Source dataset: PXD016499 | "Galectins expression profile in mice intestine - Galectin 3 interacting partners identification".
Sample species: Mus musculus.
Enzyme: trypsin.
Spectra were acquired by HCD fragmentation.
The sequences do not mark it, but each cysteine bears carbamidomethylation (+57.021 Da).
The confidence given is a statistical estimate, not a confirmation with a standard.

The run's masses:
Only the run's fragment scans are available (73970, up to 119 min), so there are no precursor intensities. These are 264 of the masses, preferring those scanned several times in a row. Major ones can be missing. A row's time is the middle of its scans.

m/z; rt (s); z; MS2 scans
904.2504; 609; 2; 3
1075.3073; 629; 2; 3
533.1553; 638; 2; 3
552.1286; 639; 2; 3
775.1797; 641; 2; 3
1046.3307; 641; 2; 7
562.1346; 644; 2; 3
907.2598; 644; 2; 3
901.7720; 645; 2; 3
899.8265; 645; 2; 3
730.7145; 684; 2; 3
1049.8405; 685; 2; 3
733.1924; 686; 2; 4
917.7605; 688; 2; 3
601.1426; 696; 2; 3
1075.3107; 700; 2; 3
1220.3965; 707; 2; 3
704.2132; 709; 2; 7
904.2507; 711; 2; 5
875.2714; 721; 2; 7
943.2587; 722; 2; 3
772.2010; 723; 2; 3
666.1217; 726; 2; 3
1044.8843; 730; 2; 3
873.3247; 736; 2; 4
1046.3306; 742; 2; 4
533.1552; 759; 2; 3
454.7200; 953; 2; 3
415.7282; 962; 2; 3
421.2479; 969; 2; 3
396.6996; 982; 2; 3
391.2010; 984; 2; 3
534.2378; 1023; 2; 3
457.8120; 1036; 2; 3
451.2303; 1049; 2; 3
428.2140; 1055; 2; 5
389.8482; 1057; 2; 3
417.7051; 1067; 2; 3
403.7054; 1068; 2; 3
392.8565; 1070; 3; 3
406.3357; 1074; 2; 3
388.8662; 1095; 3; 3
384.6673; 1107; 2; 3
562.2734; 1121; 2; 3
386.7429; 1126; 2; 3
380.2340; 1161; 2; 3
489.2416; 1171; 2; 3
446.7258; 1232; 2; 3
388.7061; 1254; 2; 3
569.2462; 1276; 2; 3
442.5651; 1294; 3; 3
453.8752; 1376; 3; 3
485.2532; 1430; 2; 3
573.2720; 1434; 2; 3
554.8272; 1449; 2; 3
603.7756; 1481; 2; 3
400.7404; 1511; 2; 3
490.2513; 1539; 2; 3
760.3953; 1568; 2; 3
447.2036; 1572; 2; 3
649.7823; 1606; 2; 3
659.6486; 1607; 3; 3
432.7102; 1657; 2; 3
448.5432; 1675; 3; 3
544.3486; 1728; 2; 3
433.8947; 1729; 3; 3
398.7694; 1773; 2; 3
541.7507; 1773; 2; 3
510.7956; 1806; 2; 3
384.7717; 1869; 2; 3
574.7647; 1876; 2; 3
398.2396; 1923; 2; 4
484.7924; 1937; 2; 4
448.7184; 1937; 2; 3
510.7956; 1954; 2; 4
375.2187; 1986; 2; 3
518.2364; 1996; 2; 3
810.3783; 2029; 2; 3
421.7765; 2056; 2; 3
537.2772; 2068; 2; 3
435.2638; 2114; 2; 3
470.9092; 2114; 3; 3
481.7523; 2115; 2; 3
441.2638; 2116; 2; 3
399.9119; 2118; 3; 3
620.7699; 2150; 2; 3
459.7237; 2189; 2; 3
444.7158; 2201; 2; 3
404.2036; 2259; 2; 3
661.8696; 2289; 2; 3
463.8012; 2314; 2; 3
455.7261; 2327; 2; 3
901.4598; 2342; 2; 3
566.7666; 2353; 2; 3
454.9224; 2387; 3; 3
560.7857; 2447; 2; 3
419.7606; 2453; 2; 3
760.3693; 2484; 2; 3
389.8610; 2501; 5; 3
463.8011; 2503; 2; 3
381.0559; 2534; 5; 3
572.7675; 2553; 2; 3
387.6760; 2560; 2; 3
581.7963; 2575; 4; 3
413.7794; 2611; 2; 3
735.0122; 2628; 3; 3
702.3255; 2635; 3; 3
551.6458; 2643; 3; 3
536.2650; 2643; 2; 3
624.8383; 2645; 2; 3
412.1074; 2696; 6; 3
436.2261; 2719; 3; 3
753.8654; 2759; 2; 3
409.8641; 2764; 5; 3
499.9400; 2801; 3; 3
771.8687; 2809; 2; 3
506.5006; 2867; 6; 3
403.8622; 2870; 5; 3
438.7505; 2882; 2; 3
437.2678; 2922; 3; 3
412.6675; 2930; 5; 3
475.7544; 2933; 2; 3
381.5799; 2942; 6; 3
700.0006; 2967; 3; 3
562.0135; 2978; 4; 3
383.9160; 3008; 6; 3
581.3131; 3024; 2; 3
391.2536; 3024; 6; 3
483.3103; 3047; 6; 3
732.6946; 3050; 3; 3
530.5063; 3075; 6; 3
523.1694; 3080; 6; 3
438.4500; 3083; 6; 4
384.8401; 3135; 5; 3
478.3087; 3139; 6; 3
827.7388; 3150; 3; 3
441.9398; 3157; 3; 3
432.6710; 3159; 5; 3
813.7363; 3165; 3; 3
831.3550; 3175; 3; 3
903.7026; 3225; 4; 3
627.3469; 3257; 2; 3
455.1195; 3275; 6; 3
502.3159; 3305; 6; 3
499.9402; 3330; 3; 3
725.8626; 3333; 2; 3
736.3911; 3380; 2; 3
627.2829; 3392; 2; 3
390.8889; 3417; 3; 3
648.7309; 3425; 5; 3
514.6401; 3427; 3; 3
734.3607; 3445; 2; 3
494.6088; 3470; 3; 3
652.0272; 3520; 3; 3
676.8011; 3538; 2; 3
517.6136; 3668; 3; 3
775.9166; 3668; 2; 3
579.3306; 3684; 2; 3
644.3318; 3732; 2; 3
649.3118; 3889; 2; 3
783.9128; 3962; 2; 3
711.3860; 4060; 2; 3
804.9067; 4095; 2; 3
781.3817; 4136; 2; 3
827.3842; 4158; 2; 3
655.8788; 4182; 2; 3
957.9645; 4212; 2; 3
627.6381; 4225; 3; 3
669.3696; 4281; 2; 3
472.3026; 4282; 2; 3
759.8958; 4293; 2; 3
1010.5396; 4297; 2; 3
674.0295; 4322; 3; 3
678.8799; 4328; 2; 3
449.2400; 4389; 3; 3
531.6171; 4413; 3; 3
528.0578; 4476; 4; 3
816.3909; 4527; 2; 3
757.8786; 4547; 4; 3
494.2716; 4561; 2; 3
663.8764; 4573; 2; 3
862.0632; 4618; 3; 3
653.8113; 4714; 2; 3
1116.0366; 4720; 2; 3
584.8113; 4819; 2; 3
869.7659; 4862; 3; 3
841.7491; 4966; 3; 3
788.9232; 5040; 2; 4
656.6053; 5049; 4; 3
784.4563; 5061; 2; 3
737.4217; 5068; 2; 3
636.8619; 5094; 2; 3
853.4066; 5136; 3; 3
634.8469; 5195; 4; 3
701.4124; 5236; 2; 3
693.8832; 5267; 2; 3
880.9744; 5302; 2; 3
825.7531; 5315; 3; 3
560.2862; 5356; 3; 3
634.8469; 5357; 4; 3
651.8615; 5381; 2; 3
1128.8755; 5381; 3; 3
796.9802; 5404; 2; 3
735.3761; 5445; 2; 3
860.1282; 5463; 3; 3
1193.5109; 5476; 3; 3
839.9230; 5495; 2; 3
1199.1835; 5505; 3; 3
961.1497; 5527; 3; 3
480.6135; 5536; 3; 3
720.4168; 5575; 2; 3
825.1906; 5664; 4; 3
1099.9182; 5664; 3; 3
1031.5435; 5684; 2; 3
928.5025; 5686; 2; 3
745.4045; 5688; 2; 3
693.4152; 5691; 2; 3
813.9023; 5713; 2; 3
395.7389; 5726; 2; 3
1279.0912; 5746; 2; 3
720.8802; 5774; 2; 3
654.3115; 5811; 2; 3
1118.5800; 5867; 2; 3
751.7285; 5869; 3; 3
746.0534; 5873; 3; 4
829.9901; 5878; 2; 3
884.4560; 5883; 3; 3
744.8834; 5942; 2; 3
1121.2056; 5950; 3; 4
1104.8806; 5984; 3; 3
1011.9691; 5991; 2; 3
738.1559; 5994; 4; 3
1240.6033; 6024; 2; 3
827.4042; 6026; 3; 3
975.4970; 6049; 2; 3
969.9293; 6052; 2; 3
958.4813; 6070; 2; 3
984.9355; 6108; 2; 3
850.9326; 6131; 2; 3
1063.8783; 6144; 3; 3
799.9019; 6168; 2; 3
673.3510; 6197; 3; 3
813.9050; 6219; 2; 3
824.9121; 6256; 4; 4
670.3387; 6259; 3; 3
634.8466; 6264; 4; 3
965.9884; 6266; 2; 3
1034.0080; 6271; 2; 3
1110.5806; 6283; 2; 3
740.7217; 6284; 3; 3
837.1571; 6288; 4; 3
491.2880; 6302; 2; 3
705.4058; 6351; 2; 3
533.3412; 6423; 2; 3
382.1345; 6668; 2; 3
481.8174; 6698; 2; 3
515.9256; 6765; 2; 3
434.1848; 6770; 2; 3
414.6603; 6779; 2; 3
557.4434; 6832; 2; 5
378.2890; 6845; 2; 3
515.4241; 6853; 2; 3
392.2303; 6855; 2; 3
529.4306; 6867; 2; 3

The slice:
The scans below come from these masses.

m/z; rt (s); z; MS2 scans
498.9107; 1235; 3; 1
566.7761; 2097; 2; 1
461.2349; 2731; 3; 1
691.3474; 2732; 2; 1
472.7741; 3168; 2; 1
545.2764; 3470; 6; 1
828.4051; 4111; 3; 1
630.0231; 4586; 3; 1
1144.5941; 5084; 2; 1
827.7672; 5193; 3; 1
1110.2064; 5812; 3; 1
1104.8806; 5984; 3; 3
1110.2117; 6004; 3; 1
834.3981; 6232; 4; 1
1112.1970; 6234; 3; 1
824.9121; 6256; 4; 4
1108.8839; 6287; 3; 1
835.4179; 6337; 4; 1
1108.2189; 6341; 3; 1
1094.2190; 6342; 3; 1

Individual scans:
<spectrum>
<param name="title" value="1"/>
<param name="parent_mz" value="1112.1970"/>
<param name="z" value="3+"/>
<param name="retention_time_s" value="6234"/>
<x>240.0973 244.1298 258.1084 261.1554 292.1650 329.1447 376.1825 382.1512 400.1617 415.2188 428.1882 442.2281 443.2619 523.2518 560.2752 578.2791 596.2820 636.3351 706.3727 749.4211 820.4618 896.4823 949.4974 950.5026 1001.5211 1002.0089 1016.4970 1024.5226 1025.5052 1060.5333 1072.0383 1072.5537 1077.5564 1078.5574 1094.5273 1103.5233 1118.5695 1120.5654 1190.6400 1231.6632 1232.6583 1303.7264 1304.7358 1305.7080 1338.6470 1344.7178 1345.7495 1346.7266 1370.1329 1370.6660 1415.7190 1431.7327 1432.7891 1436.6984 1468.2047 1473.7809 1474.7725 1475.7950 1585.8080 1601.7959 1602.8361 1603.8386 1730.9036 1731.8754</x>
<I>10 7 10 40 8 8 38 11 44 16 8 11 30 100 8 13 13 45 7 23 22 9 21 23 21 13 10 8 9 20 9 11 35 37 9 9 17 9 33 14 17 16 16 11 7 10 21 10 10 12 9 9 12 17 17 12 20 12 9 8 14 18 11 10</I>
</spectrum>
ID: no peptide assigned

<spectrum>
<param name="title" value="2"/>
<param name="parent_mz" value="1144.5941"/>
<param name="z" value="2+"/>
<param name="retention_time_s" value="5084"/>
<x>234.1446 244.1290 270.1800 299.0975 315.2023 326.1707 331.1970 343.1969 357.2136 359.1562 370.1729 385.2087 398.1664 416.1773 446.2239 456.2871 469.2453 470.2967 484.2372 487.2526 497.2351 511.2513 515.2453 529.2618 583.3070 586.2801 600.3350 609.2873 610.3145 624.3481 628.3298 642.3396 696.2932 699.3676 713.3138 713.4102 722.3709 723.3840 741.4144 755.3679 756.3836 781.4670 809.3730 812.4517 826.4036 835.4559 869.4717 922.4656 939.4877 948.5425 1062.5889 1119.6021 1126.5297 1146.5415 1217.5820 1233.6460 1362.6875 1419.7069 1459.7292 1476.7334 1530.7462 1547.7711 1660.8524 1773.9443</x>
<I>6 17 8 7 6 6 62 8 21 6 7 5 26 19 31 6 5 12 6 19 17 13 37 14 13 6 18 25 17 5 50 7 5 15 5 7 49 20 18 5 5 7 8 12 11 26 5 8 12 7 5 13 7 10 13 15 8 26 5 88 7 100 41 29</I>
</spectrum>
ID: GDVSGVLIAGGENGNIILYDPSK
Confidence: 0.99
Annotated peaks: y_15 at 1547.7711, y_14 at 1476.7334, y_3 at 331.1970, b_7 at 628.3298, y_6 at 722.3709, y_16 at 1660.8524, b_6 at 515.2453, y_4 at 446.2239, y_17 at 1773.9443, y_7 at 835.4559, b_5-H2O at 398.1664, y_13 at 1419.7069, y_5 at 609.2873, internal SGVL at 357.2136, a_6 at 487.2526, b_5 at 416.1773, a_7 at 600.3350, b_8 at 741.4144, b_7-H2O at 610.3145, b_6-H2O at 497.2351, a_3 at 244.1290, y_11 at 1233.6460, y_10 at 1119.6021, b_9 at 812.4517, internal GVL at 270.1800, internal VSGV at 343.1969, y_12 at 1362.6875, y_15-NH3 at 1530.7462, y_8 at 948.5425, y_2 at 234.1446, b_4 at 359.1562, b_10 at 869.4717, y_9 at 1062.5889

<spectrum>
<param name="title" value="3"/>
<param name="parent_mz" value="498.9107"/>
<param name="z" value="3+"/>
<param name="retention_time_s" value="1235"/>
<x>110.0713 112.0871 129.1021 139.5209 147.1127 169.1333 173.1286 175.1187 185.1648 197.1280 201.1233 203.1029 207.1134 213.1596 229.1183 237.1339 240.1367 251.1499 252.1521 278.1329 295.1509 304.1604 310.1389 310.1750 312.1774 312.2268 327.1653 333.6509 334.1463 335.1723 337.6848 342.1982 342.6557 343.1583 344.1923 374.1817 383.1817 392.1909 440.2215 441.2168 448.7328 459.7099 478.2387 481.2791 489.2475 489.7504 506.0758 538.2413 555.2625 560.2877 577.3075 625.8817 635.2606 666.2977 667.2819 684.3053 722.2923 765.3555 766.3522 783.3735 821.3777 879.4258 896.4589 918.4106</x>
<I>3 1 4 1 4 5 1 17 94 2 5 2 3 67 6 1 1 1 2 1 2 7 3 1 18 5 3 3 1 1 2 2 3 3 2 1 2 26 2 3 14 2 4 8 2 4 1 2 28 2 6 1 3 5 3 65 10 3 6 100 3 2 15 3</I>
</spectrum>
ID: KPDHVPVSSEDER
Confidence: 0.90
Annotated peaks: y_1 at 175.1187, y_6 at 722.2923, y_2 at 304.1604, b_5 at 577.3075, b_4 at 478.2387, imm H at 110.0713, y_8 at 918.4106, y_5 at 635.2606, b_6²⁺ at 337.6848, y_8²⁺ at 459.7099, imm R-NH3 at 112.0871

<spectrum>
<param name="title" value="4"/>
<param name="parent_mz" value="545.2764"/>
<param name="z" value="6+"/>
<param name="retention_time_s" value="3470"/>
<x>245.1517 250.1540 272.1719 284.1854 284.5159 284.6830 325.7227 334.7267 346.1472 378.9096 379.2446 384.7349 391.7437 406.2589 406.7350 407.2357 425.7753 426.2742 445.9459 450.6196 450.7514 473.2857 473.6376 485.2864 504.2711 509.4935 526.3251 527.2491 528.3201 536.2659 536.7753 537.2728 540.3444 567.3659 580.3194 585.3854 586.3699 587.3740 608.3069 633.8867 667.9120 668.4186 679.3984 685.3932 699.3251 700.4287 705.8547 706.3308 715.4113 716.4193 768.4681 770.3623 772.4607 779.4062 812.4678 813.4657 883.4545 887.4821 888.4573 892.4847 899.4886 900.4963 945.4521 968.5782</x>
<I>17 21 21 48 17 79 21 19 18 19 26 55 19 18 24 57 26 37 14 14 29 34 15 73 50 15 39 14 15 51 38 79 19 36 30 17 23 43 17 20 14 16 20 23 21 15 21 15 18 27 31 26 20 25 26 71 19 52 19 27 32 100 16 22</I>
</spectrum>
ID: unidentified

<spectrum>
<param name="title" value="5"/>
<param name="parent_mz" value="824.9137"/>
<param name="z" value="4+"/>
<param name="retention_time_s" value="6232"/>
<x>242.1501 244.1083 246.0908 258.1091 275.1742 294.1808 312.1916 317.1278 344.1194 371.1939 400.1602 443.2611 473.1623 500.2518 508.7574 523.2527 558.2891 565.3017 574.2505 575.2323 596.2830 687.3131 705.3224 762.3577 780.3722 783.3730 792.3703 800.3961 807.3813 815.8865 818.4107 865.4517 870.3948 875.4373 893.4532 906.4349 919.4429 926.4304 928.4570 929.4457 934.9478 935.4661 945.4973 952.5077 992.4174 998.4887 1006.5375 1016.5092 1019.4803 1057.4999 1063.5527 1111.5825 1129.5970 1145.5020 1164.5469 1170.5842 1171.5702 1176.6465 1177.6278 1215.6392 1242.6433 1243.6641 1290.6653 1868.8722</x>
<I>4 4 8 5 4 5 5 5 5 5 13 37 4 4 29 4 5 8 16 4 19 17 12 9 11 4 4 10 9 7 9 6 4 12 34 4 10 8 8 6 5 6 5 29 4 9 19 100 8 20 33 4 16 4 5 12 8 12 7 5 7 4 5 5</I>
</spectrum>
ID: DFHPVPSIIGINNDEYGWILPTIM[+15.9949]DPAQK
Confidence: 0.99
Annotated peaks: y_9 at 1016.5092, y_4 at 443.2611, b_8 at 893.4532, b_10 at 1063.5527, y_9²⁺ at 508.7574, y_9-CH4SO at 952.5077, b_9 at 1006.5375, b_5 at 596.2830, y_6-H2O at 687.3131, y_10 at 1129.5970, b_3 at 400.1602, b_11 at 1176.6465, y_6 at 705.3224, b_8-H2O at 875.4373, b_7 at 780.3722, y_7-H2O at 800.3961, y_8 at 919.4429, y_7 at 818.4107, b_7-H2O at 762.3577, y_9-H2O at 998.4887, b_17-NH3²⁺ at 926.4304, y_10²⁺ at 565.3017, b_18-NH3²⁺ at 1019.4803, b_15-H2O²⁺ at 815.8865, a_8 at 865.4517, internal NND at 344.1194, internal LPT at 312.1916, b_17 at 1868.8722, internal PVP at 294.1808, b_17²⁺ at 934.9478, y_5 at 558.2891, y_10-H2O at 1111.5825, internal GW at 244.1083, b_16²⁺ at 906.4349, y_9-NH3²⁺ at 500.2518, internal NNDE at 473.1623, y_2 at 275.1742

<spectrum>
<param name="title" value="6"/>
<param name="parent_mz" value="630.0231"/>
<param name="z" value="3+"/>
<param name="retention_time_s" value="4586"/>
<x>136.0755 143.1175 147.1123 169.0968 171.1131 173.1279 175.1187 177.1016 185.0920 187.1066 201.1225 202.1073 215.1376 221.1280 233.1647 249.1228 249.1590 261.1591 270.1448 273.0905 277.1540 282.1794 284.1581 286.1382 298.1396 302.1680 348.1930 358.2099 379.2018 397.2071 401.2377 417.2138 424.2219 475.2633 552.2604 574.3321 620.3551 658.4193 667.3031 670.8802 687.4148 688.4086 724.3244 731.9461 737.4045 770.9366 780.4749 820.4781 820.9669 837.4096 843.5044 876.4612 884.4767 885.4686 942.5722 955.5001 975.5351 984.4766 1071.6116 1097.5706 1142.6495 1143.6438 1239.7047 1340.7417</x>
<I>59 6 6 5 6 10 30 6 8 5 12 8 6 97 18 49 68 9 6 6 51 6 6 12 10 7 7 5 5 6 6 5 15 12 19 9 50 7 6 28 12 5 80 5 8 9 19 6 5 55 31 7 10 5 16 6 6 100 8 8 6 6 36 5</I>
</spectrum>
ID: TFVSITPAEVGVLVGKDR
Confidence: 0.99
Annotated peaks: a_2 at 221.1280, y_12²⁺ at 620.3551, b_2 at 249.1228, y_12 at 1239.7047, y_8 at 843.5044, y_1 at 175.1187, y_13²⁺ at 670.8802, y_9 at 942.5722, y_4 at 475.2633, y_6 at 687.4148, internal EVG at 286.1382, internal PAE at 298.1396, y_5 at 574.3321, y_15²⁺ at 770.9366, y_10 at 1071.6116, b_3 at 348.1930, y_16²⁺ at 820.4781, internal PAEV at 397.2071, internal VSIT at 401.2377, internal TPA at 270.1448, y_11 isotope at 1143.6438, y_11 at 1142.6495, b_4-H2O at 417.2138, y_13 at 1340.7417

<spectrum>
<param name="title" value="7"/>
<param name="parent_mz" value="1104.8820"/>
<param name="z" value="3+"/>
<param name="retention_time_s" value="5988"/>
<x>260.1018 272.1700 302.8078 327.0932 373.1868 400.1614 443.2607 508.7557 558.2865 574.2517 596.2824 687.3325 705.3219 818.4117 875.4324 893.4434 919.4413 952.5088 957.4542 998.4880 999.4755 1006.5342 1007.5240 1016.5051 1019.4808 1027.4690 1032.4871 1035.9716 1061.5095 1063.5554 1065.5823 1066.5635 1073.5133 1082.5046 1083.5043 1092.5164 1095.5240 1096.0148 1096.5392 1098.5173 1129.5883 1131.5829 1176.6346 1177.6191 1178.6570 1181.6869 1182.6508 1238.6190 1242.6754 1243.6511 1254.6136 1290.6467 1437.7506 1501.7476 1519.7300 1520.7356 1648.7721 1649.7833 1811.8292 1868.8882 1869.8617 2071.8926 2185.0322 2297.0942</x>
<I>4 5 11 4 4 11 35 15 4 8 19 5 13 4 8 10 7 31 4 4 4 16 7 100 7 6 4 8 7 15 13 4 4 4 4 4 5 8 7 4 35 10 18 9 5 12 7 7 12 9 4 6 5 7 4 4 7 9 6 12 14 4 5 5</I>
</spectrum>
Compared with scan 5, the neutral mass is about 16.00 Da heavier. Recurring here: scan 5's y_4, y_5, y_6, y_7, y_8, y_9, y_9²⁺ and y_10.
ID: DFHPVPSIIGINNDEYGW[+15.9949]ILPTIM[+15.9949]DPAQK
Confidence: 0.90
Annotated peaks: y_9 at 1016.5051, y_10 at 1129.5883, y_4 at 443.2607, y_9-CH4SO at 952.5088, b_5 at 596.2824, b_11 at 1176.6346, b_9 at 1006.5342, b_10 at 1063.5554, y_9²⁺ at 508.7557, y_6 at 705.3219, y_11 at 1242.6754, b_17 at 1868.8882, b_3 at 400.1614, b_8 at 893.4434, b_15 isotope at 1649.7833, internal PTIM[+15.9949]D at 574.2517, b_18²⁺ at 1035.9716, b_8-H2O at 875.4324, b_15 at 1648.7721, y_8 at 919.4413, y_13 at 1501.7476, b_18-NH3²⁺ at 1027.4690, b_16 at 1811.8292, b_20 at 2297.0942, b_14 isotope at 1520.7356, b_19²⁺ at 1092.5164, internal GW[+15.9949] at 260.1018, y_7 at 818.4117, b_19-H2O²⁺ at 1083.5043, internal GW[+15.9949]I at 373.1868, b_14 at 1519.7300, y_5 at 558.2865, y_9-H2O at 998.4880, y_9-NH3 at 999.4755

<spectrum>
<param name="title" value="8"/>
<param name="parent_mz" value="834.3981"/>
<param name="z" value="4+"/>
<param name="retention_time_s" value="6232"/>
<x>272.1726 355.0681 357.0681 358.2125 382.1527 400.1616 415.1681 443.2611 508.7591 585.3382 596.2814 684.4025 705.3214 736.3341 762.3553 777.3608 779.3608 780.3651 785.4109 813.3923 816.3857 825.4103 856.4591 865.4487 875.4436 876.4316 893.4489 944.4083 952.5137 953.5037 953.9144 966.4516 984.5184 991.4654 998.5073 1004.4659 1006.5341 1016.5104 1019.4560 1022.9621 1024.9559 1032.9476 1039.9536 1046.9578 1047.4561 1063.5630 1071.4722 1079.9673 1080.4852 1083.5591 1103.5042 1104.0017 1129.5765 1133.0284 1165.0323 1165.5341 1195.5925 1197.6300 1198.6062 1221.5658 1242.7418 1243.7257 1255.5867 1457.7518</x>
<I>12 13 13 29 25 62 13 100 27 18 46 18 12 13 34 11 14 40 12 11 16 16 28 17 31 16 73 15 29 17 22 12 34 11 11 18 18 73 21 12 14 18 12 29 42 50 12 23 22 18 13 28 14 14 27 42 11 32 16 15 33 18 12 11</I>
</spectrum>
Relative to scan 7, this peptide measures about 21.94 Da heavier. Shared peaks include that scan's b_8, b_9, b_10, y_4, y_6, y_9, y_9²⁺ and y_10. Shifted by that mass, divided by the ion's charge: scan 7's b_18²⁺ to 1046.9578, b_19²⁺ to 1103.5042.
ID: DFHPVPSIIGINNDEYGWILPTIM[+15.9949]DPAQK plus a calcium ion in place of two protons (+37.947 Da), site not determined
Confidence: 0.90
Annotated peaks: y_4 at 443.2611, y_9 at 1016.5104, b_8 at 893.4489, b_3 at 400.1616, b_10 at 1063.5630, b_5 at 596.2814, y_20²⁺ isotope at 1165.5341, b_18²⁺ isotope at 1047.4561, b_7 at 780.3651, b_7-H2O at 762.3553, b_8-H2O at 875.4436, y_9-CH4SO at 952.5137, b_18²⁺ at 1046.9578, b_19²⁺ isotope at 1104.0017, y_9²⁺ at 508.7591, y_20²⁺ at 1165.0323, b_3-H2O at 382.1527, y_18²⁺ at 1079.9673, b_17²⁺ at 953.9144, b_9 at 1006.5341, y_21²⁺ at 1221.5658, y_20-CH4SO²⁺ at 1133.0284, y_10 at 1129.5765, b_19²⁺ at 1103.5042, y_6 at 705.3214, y_18-NH3²⁺ at 1071.4722, y_17²⁺ at 1022.9621, y_9-H2O at 998.5073

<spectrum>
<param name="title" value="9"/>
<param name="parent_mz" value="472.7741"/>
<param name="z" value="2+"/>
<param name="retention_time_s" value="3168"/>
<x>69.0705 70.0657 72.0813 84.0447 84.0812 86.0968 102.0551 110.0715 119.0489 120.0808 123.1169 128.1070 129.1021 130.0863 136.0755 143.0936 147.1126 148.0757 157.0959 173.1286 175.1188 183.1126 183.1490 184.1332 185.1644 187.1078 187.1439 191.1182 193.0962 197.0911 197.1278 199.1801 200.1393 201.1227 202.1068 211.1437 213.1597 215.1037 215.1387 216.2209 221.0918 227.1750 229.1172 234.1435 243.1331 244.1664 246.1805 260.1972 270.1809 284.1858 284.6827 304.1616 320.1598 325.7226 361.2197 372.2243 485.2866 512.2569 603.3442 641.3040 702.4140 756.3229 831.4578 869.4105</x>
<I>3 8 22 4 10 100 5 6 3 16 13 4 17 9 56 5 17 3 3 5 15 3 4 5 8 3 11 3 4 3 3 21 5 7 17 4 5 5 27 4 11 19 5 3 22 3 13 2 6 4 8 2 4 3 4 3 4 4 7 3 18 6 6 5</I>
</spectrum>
ID: IEVELSVR
Confidence: 0.99
Annotated peaks: imm L/I at 86.0968, a_2 at 215.1387, imm V at 72.0813, b_2 at 243.1331, y_6 at 702.4140, y_1 at 175.1188, y_5 at 603.3442, y_7 at 831.4578, imm E at 102.0551, y_3 at 361.2197, imm E-H2O at 84.0447

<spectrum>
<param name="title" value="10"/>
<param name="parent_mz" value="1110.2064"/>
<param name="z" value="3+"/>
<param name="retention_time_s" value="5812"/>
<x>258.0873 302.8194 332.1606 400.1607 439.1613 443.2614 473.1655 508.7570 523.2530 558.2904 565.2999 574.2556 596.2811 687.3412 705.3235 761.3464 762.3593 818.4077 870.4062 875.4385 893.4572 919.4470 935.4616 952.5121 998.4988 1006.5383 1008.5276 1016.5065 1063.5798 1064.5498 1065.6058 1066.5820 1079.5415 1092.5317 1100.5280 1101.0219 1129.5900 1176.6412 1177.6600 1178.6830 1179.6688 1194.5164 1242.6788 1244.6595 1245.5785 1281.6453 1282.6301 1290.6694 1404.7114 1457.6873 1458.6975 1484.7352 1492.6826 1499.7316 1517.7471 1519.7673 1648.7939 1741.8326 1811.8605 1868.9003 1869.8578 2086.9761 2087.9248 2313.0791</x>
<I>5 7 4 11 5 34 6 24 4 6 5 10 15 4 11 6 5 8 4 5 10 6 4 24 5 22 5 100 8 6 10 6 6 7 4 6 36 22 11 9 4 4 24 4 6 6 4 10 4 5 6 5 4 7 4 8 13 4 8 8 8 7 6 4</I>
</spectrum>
Relative to scan 7, this peptide measures about 15.97 Da heavier. The peaks in common include scan 7's y_5, y_6, y_7, y_8, y_9, y_9²⁺, y_10 and y_11. Moved by the same mass, divided by the ion's charge: scan 7's b_19²⁺ to 1100.5280, y_13 to 1517.7471.
ID: DFHPVPSIIGINNDEYGW[+31.9898]ILPTIM[+15.9949]DPAQK
Confidence: 0.90
Annotated peaks: y_9 at 1016.5065, y_10 at 1129.5900, y_4 at 443.2614, y_11 at 1242.6788, y_9²⁺ at 508.7570, y_9-CH4SO at 952.5121, b_11 at 1176.6412, b_9 at 1006.5383, b_5 at 596.2811, b_15 at 1648.7939, b_3 at 400.1607, y_6 at 705.3235, b_8 at 893.4572, internal PTIM[+15.9949]D at 574.2556, b_12 at 1290.6694, y_11-CH4SO at 1178.6830, b_17 at 1868.9003, b_14 at 1519.7673, y_7 at 818.4077, b_16 at 1811.8605, b_18 at 2086.9761, y_13-H2O at 1499.7316, internal NNDE at 473.1655, y_5 at 558.2904, b_19²⁺ isotope at 1101.0219, y_8 at 919.4470, y_9-H2O at 998.4988, b_8-H2O at 875.4385, b_7-H2O at 762.3593, y_10²⁺ at 565.2999, internal YGW[+31.9898] at 439.1613, b_13 at 1404.7114, y_13 at 1517.7471, internal W[+31.9898]I at 332.1606, b_19²⁺ at 1100.5280

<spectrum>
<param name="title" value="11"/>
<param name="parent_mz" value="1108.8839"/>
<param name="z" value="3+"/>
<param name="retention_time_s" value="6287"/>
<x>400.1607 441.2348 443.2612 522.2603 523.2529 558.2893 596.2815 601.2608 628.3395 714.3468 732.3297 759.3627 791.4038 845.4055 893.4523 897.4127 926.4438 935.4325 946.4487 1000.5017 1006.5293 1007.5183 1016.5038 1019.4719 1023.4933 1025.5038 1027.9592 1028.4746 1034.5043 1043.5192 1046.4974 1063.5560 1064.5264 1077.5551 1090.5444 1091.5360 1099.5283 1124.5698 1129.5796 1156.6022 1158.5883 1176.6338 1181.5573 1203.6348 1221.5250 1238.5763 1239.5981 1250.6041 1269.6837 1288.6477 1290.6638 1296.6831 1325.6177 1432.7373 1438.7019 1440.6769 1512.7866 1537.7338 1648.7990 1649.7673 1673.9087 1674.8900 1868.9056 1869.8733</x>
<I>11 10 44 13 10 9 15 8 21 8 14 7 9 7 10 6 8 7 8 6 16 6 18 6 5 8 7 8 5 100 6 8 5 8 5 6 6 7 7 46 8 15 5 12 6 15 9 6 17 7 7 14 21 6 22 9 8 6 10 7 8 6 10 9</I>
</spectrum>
ID: no reliable match

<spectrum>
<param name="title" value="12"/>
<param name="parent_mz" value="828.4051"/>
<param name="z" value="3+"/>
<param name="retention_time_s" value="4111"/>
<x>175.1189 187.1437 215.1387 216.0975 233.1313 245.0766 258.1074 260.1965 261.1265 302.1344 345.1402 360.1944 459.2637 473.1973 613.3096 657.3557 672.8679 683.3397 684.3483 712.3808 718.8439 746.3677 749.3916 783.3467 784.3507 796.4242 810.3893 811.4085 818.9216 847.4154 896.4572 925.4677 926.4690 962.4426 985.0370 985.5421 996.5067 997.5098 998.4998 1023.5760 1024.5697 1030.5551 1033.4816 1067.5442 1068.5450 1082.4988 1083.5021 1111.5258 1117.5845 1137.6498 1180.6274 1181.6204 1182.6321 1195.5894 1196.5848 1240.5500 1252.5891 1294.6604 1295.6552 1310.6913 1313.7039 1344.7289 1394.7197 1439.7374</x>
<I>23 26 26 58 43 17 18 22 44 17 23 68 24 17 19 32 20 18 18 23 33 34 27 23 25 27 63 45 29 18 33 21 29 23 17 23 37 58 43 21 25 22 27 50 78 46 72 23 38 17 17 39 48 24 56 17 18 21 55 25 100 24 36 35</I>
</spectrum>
ID: DEVTCVGHIIGAVVADTPEHAHR
Confidence: 0.90
Annotated peaks: y_6 at 746.3677, y_9 at 1033.4816, y_1 at 175.1189, y_8 at 962.4426, y_7 at 847.4154, b_12 at 1252.5891, b_2 at 245.0766

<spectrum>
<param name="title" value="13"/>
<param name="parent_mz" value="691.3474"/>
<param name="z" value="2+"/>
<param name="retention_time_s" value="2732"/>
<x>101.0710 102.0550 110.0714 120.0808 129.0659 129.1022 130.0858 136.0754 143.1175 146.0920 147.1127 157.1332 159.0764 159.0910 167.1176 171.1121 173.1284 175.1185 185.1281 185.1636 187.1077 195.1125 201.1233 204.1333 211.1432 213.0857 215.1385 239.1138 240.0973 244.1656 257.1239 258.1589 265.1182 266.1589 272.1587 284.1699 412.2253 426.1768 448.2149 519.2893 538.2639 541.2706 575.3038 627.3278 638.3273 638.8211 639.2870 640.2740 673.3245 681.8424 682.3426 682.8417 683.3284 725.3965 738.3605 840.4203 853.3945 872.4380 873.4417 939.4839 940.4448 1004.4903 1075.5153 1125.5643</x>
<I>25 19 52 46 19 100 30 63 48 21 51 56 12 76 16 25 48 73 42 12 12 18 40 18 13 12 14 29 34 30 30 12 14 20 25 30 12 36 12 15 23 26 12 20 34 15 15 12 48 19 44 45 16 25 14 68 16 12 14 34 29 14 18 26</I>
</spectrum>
ID: QQWVDAIEQHK
Confidence: 0.99
Annotated peaks: y_1-H2O at 129.1022, imm W at 159.0910, y_7 at 840.4203, imm H at 110.0714, y_1 at 147.1127, parent-NH3²⁺ at 682.8417, parent-H2O²⁺ at 682.3426, b_3-NH3 at 426.1768, b_2-NH3 at 240.0973, y_8 at 939.4839, y_2 at 284.1699, y_1-NH3 at 130.0858, b_2 at 257.1239, b_2-H2O at 239.1138, y_9 at 1125.5643, y_4 at 541.2706, y_6 at 725.3965, a_1 at 101.0710, y_2-H2O at 266.1589, imm E at 102.0550, b_5-H2O at 639.2870, y_3 at 412.2253, b_5-NH3 at 640.2740

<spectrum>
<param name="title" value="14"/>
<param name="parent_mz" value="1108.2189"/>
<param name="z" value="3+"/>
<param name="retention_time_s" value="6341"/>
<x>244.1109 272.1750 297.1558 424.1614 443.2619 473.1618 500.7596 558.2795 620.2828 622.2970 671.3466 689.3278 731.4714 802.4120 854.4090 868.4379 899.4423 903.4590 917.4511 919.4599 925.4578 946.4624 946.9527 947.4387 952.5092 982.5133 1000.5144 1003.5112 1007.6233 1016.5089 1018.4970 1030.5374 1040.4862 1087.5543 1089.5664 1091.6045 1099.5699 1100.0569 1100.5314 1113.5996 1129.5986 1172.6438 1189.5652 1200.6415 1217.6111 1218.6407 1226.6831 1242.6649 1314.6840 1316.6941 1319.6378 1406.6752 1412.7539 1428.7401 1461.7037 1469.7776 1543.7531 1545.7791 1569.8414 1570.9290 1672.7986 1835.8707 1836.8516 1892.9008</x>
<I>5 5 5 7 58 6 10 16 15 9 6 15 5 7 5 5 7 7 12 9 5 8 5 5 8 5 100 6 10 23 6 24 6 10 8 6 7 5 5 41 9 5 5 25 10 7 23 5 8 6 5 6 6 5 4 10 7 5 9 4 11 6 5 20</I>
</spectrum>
ID: [+26.0157]-DFH[+15.9949]PVPSIIGINNDEYGWILPTIMDPAQK
Confidence: 0.35
Annotated peaks: y_9 at 1000.5144, y_4 at 443.2619, y_10 at 1113.5996, b_11-H2O at 1200.6415, b_9-H2O at 1030.5374, y_11 at 1226.6831, b_17-H2O at 1892.9008, y_5 at 558.2795, b_5-H2O at 620.2828, y_6 at 689.3278, b_8-H2O at 917.4511, b_15-H2O at 1672.7986, y_9²⁺ at 500.7596, b_10-H2O at 1087.5543, y_13 at 1469.7776, b_12-H2O at 1314.6840, y_8 at 903.4590, b_11 at 1218.6407, b_3-H2O at 424.1614, y_7 at 802.4120, b_14-H2O at 1543.7531, b_16-H2O at 1835.8707, b_18-NH3²⁺ at 1040.4862, y_12 at 1412.7539, internal NNDE at 473.1618, y_9-H2O at 982.5133, b_17-H2O²⁺ at 946.9527, y_19-H2O²⁺ at 1100.5314, b_16-NH3 at 1836.8516, internal PAQ at 297.1558, b_13-H2O at 1428.7401, b_17-NH3²⁺ at 947.4387

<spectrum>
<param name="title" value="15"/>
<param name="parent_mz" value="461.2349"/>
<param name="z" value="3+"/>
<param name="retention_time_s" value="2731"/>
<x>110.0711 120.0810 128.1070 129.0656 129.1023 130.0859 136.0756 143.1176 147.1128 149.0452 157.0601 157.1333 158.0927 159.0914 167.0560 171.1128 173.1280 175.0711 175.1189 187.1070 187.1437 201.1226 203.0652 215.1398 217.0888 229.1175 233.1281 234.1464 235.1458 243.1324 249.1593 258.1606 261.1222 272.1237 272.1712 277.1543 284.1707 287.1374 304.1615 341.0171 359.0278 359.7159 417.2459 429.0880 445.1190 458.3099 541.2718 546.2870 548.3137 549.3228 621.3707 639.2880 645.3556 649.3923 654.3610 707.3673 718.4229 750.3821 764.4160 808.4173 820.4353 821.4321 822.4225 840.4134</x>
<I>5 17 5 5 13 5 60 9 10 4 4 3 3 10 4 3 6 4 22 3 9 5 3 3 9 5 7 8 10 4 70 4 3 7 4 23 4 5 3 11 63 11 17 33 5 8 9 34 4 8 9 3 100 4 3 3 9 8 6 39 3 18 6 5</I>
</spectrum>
Same neutral mass as scan 13, in a different charge state and at about the same time. The peaks in common include scan 13's y_1, y_2, y_4 and y_7.
ID: QQWVDAIEQHK
Confidence: 0.90
Annotated peaks: y_1-H2O at 129.1023, y_1 at 147.1128, imm W at 159.0914, y_4 at 541.2718, imm H at 110.0711, y_7 at 840.4134, y_1-NH3 at 130.0859, y_2 at 284.1707, y_5 at 654.3610, b_5-H2O at 639.2880

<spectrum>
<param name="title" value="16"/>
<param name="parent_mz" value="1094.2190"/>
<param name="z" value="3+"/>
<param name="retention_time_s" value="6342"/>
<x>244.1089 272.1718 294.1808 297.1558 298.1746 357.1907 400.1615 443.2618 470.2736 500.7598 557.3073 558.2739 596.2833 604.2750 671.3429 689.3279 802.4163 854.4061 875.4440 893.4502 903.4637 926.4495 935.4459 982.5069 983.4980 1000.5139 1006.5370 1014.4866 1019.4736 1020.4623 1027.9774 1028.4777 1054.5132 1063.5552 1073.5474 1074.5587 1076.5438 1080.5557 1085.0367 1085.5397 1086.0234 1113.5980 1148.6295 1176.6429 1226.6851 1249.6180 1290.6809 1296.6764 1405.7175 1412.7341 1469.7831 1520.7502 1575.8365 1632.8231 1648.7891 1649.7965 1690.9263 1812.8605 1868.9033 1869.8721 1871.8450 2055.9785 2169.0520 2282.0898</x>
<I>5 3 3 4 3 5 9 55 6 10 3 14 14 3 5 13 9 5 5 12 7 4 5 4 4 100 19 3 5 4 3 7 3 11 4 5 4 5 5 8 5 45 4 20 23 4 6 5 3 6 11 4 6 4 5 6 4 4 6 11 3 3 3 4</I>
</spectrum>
Against scan 5, the neutral mass is about 15.99 Da lighter. Shared peaks include that scan's b_3, b_5, b_8, b_9, b_10, b_11, b_17 and y_4. Moved by the same mass, divided by the ion's charge: scan 5's y_6 to 689.3279, y_7 to 802.4163, y_8 to 903.4637, y_9 to 1000.5139, y_9²⁺ to 500.7598.
ID: DFHPVPSIIGINNDEYGWILPTIMDPAQK
Confidence: 0.99
Annotated peaks: y_9 at 1000.5139, y_4 at 443.2618, y_10 at 1113.5980, y_11 at 1226.6851, b_11 at 1176.6429, b_9 at 1006.5370, b_5 at 596.2833, y_6 at 689.3279, b_8 at 893.4502, b_10 at 1063.5552, y_13 at 1469.7831, y_9²⁺ at 500.7598, b_3 at 400.1615, y_7 at 802.4163, y_8 at 903.4637, b_18²⁺ isotope at 1028.4777, internal GWIL at 470.2736, b_15 isotope at 1649.7965, b_17 at 1868.9033, b_12 at 1290.6809, b_23²⁺ at 1296.6764, internal GW at 244.1089, internal GWI at 357.1907, b_8-H2O at 875.4440, b_15 at 1648.7891, b_18-NH3²⁺ at 1019.4736, y_9-H2O at 982.5069, internal PAQ at 297.1558, y_9-NH3 at 983.4980, y_14 at 1632.8231, y_10²⁺ at 557.3073, internal PSI at 298.1746, b_18²⁺ at 1027.9774, internal PVP at 294.1808

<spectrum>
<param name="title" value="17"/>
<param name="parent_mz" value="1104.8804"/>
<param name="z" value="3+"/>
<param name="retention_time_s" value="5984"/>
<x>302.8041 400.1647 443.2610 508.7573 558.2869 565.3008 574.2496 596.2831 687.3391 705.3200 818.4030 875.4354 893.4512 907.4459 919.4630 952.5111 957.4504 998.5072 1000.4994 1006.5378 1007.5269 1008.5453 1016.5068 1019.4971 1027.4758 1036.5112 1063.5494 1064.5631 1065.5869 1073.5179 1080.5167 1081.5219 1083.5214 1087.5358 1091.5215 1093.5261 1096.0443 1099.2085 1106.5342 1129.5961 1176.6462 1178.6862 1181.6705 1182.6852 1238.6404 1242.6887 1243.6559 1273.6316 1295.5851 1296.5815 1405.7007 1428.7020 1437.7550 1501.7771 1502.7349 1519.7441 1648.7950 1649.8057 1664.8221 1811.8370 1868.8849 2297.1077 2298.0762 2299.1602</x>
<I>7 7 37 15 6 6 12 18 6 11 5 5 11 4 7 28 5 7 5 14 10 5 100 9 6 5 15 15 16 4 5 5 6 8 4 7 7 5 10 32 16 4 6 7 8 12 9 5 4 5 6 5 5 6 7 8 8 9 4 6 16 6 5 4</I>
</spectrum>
ID: DFHPVPSIIGINNDEYGW[+31.9898]ILPTIMDPAQK
Confidence: 0.35
Annotated peaks: y_4 at 443.2610, b_5 at 596.2831, b_17 at 1868.8849, b_11 at 1176.6462, b_10 at 1063.5494, b_9 at 1006.5378, b_8 at 893.4512, b_15 isotope at 1649.8057, b_14 at 1519.7441, b_15 at 1648.7950, b_14-NH3 at 1502.7349, b_3 at 400.1647, y_13 at 1501.7771, b_16 at 1811.8370, y_5 at 558.2869, parent-NH3³⁺ at 1099.2085, b_8-H2O at 875.4354, y_9 at 1000.4994, y_14 at 1664.8221, b_19-H2O²⁺ at 1091.5215

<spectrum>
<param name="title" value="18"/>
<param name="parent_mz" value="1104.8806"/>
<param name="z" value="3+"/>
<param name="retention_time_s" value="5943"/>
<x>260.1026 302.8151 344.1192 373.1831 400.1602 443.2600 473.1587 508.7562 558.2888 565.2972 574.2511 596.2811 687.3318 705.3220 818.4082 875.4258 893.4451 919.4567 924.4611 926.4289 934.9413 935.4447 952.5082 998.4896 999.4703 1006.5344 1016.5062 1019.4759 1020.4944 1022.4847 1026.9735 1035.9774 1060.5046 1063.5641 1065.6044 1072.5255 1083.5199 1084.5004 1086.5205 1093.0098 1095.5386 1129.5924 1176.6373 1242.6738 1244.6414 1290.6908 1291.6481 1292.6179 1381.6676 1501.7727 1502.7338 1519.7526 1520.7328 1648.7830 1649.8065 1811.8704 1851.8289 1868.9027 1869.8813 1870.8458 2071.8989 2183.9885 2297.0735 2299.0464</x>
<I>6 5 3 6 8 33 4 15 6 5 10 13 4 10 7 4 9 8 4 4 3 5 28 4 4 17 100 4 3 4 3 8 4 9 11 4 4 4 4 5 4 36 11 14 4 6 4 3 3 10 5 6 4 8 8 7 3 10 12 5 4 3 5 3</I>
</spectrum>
Relative to scan 10, this peptide measures about 15.98 Da lighter. Shared peaks include scan 10's b_11, b_12, b_14, b_15, b_16, b_17, y_4 and y_5. Shifted by that mass: scan 10's y_13 to 1501.7727.
ID: DFHPVPSIIGINNDEYGWILPTIM[+31.9898]DPAQK
Confidence: 0.85
Annotated peaks: y_4 at 443.2600, b_9 at 1006.5344, b_5 at 596.2811, b_11 at 1176.6373, b_17 at 1868.9027, y_13 at 1501.7727, b_10 at 1063.5641, b_8 at 893.4451, b_3 at 400.1602, b_15 at 1648.7830, b_16 at 1811.8704, b_14 at 1519.7526, y_5 at 558.2888, b_12 at 1290.6908, y_8 at 935.4447, b_14-NH3 at 1502.7338, internal NNDE at 473.1587, b_18-NH3²⁺ at 1019.4759, b_17-NH3²⁺ at 926.4289, b_8-H2O at 875.4258, b_17²⁺ at 934.9413, b_17-NH3 at 1851.8289, internal NND at 344.1192

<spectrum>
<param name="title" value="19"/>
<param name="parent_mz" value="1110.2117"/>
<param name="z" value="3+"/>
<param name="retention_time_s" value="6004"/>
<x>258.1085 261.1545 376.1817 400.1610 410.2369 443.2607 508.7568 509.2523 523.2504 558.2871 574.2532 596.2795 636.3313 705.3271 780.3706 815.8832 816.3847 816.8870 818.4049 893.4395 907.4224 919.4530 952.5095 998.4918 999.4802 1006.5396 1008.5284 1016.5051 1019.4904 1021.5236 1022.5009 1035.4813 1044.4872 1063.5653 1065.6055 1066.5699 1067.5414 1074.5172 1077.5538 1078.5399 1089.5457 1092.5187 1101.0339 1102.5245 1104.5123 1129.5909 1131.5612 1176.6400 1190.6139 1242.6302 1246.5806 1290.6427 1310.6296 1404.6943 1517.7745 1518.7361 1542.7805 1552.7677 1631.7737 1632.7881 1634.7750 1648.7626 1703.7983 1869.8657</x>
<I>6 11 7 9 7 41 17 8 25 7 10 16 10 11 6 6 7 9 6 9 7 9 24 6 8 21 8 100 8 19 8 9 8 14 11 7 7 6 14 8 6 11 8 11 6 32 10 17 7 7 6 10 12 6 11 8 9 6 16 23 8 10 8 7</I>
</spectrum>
Same precursor as scan 10, but 3 min later. The peaks in common include scan 10's y_5, y_6, y_7, y_8, y_9, y_9²⁺, y_10 and y_13.
ID: DFHPVPSIIGINNDEYGW[+31.9898]ILPTIM[+15.9949]DPAQK
Confidence: 0.85
Annotated peaks: y_9 at 1016.5051, y_4 at 443.2607, y_10 at 1129.5909, y_9-CH4SO at 952.5095, b_15-NH3 isotope at 1632.7881, b_9 at 1006.5396, b_11 at 1176.6400, y_9²⁺ at 508.7568, b_5 at 596.2795, b_15-NH3 at 1631.7737, b_10 at 1063.5653, y_6 at 705.3271, y_13 at 1517.7745, internal PTIM[+15.9949]D at 574.2532, b_3 at 400.1610, b_15-NH3²⁺ isotope at 816.8870, y_8 at 919.4530, b_8 at 893.4395, b_27-H2O²⁺ at 1518.7361, y_9-NH3 at 999.4802, y_5 at 558.2871, b_15-NH3²⁺ at 816.3847, b_7 at 780.3706, y_9-H2O at 998.4918, y_7 at 818.4049

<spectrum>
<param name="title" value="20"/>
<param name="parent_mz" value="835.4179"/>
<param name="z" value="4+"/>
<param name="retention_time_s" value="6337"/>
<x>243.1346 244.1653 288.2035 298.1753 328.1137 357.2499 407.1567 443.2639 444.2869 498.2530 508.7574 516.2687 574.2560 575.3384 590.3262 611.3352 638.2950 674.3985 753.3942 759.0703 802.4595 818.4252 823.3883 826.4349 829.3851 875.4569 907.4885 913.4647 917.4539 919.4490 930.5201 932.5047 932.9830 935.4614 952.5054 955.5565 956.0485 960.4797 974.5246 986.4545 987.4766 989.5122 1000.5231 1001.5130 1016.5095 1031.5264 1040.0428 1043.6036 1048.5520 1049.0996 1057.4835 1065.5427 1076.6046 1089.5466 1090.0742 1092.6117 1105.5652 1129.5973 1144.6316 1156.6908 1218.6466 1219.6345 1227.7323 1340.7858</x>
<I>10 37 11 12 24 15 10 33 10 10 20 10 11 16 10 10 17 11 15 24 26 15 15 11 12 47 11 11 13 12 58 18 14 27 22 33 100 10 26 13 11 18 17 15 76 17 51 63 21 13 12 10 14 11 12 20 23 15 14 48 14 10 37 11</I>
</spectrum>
ID: no reliable match

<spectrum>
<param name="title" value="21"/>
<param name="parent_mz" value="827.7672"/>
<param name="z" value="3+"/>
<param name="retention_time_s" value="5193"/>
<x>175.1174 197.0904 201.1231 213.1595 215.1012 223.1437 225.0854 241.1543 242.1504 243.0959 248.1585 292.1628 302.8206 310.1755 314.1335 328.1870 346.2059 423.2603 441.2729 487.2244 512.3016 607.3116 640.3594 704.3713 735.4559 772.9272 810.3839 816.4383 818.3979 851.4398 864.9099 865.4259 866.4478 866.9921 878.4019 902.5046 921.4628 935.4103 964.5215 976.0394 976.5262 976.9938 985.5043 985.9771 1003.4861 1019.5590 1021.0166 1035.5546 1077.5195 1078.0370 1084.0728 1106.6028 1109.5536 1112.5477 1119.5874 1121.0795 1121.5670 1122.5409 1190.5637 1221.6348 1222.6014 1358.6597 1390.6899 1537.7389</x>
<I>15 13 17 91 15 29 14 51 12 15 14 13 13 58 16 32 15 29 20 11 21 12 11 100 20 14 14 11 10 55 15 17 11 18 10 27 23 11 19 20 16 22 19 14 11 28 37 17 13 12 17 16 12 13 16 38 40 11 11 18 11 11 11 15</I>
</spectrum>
ID: no confident match

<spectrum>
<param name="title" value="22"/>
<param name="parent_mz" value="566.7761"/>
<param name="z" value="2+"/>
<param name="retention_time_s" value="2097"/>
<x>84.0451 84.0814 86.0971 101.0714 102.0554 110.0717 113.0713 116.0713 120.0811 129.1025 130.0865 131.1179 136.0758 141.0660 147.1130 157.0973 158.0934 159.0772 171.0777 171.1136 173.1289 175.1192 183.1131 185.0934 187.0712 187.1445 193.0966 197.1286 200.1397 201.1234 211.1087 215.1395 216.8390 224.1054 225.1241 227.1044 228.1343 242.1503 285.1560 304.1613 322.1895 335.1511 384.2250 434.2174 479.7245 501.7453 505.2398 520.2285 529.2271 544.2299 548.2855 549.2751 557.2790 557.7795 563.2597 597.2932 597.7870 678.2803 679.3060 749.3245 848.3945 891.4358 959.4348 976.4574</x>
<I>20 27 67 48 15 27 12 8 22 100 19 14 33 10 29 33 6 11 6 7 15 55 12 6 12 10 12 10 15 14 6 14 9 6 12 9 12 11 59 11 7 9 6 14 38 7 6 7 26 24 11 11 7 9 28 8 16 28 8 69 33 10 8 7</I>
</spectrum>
ID: GVQVADEVCR
Confidence: 0.99
Annotated peaks: a_2 at 129.1025, y_6 at 749.3245, b_3 at 285.1560, y_1 at 175.1192, imm Q at 101.0714, y_8-H2O²⁺ at 479.7245, y_7 at 848.3945, b_2 at 157.0973, y_4 at 563.2597, imm E-H2O at 84.0451, internal VQ-CO at 200.1397, imm E at 102.0554, y_3 at 434.2174, internal VQ at 228.1343, internal AD at 187.0712, internal AD-CO at 159.0772, y_2 at 335.1511, y_8-NH3 at 959.4348, internal VA at 171.1136, y_8 at 976.4574, b_4 at 384.2250, y_1-NH3 at 158.0934

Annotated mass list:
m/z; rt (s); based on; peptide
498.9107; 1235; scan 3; KPDHVPVSSEDER
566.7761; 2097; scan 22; GVQVADEVCR
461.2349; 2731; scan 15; QQWVDAIEQHK
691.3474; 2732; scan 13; QQWVDAIEQHK
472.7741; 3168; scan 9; IEVELSVR
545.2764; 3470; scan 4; no label
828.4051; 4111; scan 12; DEVTCVGHIIGAVVADTPEHAHR
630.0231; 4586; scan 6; TFVSITPAEVGVLVGKDR
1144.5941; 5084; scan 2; GDVSGVLIAGGENGNIILYDPSK
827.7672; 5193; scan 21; no label
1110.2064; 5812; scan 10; DFHPVPSIIGINNDEYGW[+31.9898]ILPTIM[+15.9949]DPAQK
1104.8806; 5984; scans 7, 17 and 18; DFHPVPSIIGINNDEYGW[+15.9949]ILPTIM[+15.9949]DPAQK
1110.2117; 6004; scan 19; DFHPVPSIIGINNDEYGW[+31.9898]ILPTIM[+15.9949]DPAQK
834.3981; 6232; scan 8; DFHPVPSIIGINNDEYGWILPTIM[+15.9949]DPAQK + a calcium ion in place of two protons (+37.947 Da) (site open)
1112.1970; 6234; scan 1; no label
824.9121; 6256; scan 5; DFHPVPSIIGINNDEYGWILPTIM[+15.9949]DPAQK
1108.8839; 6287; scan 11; no label
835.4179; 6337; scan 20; no label
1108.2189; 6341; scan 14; [+26.0157]-DFH[+15.9949]PVPSIIGINNDEYGWILPTIMDPAQK (only a guess)
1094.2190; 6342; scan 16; DFHPVPSIIGINNDEYGWILPTIMDPAQK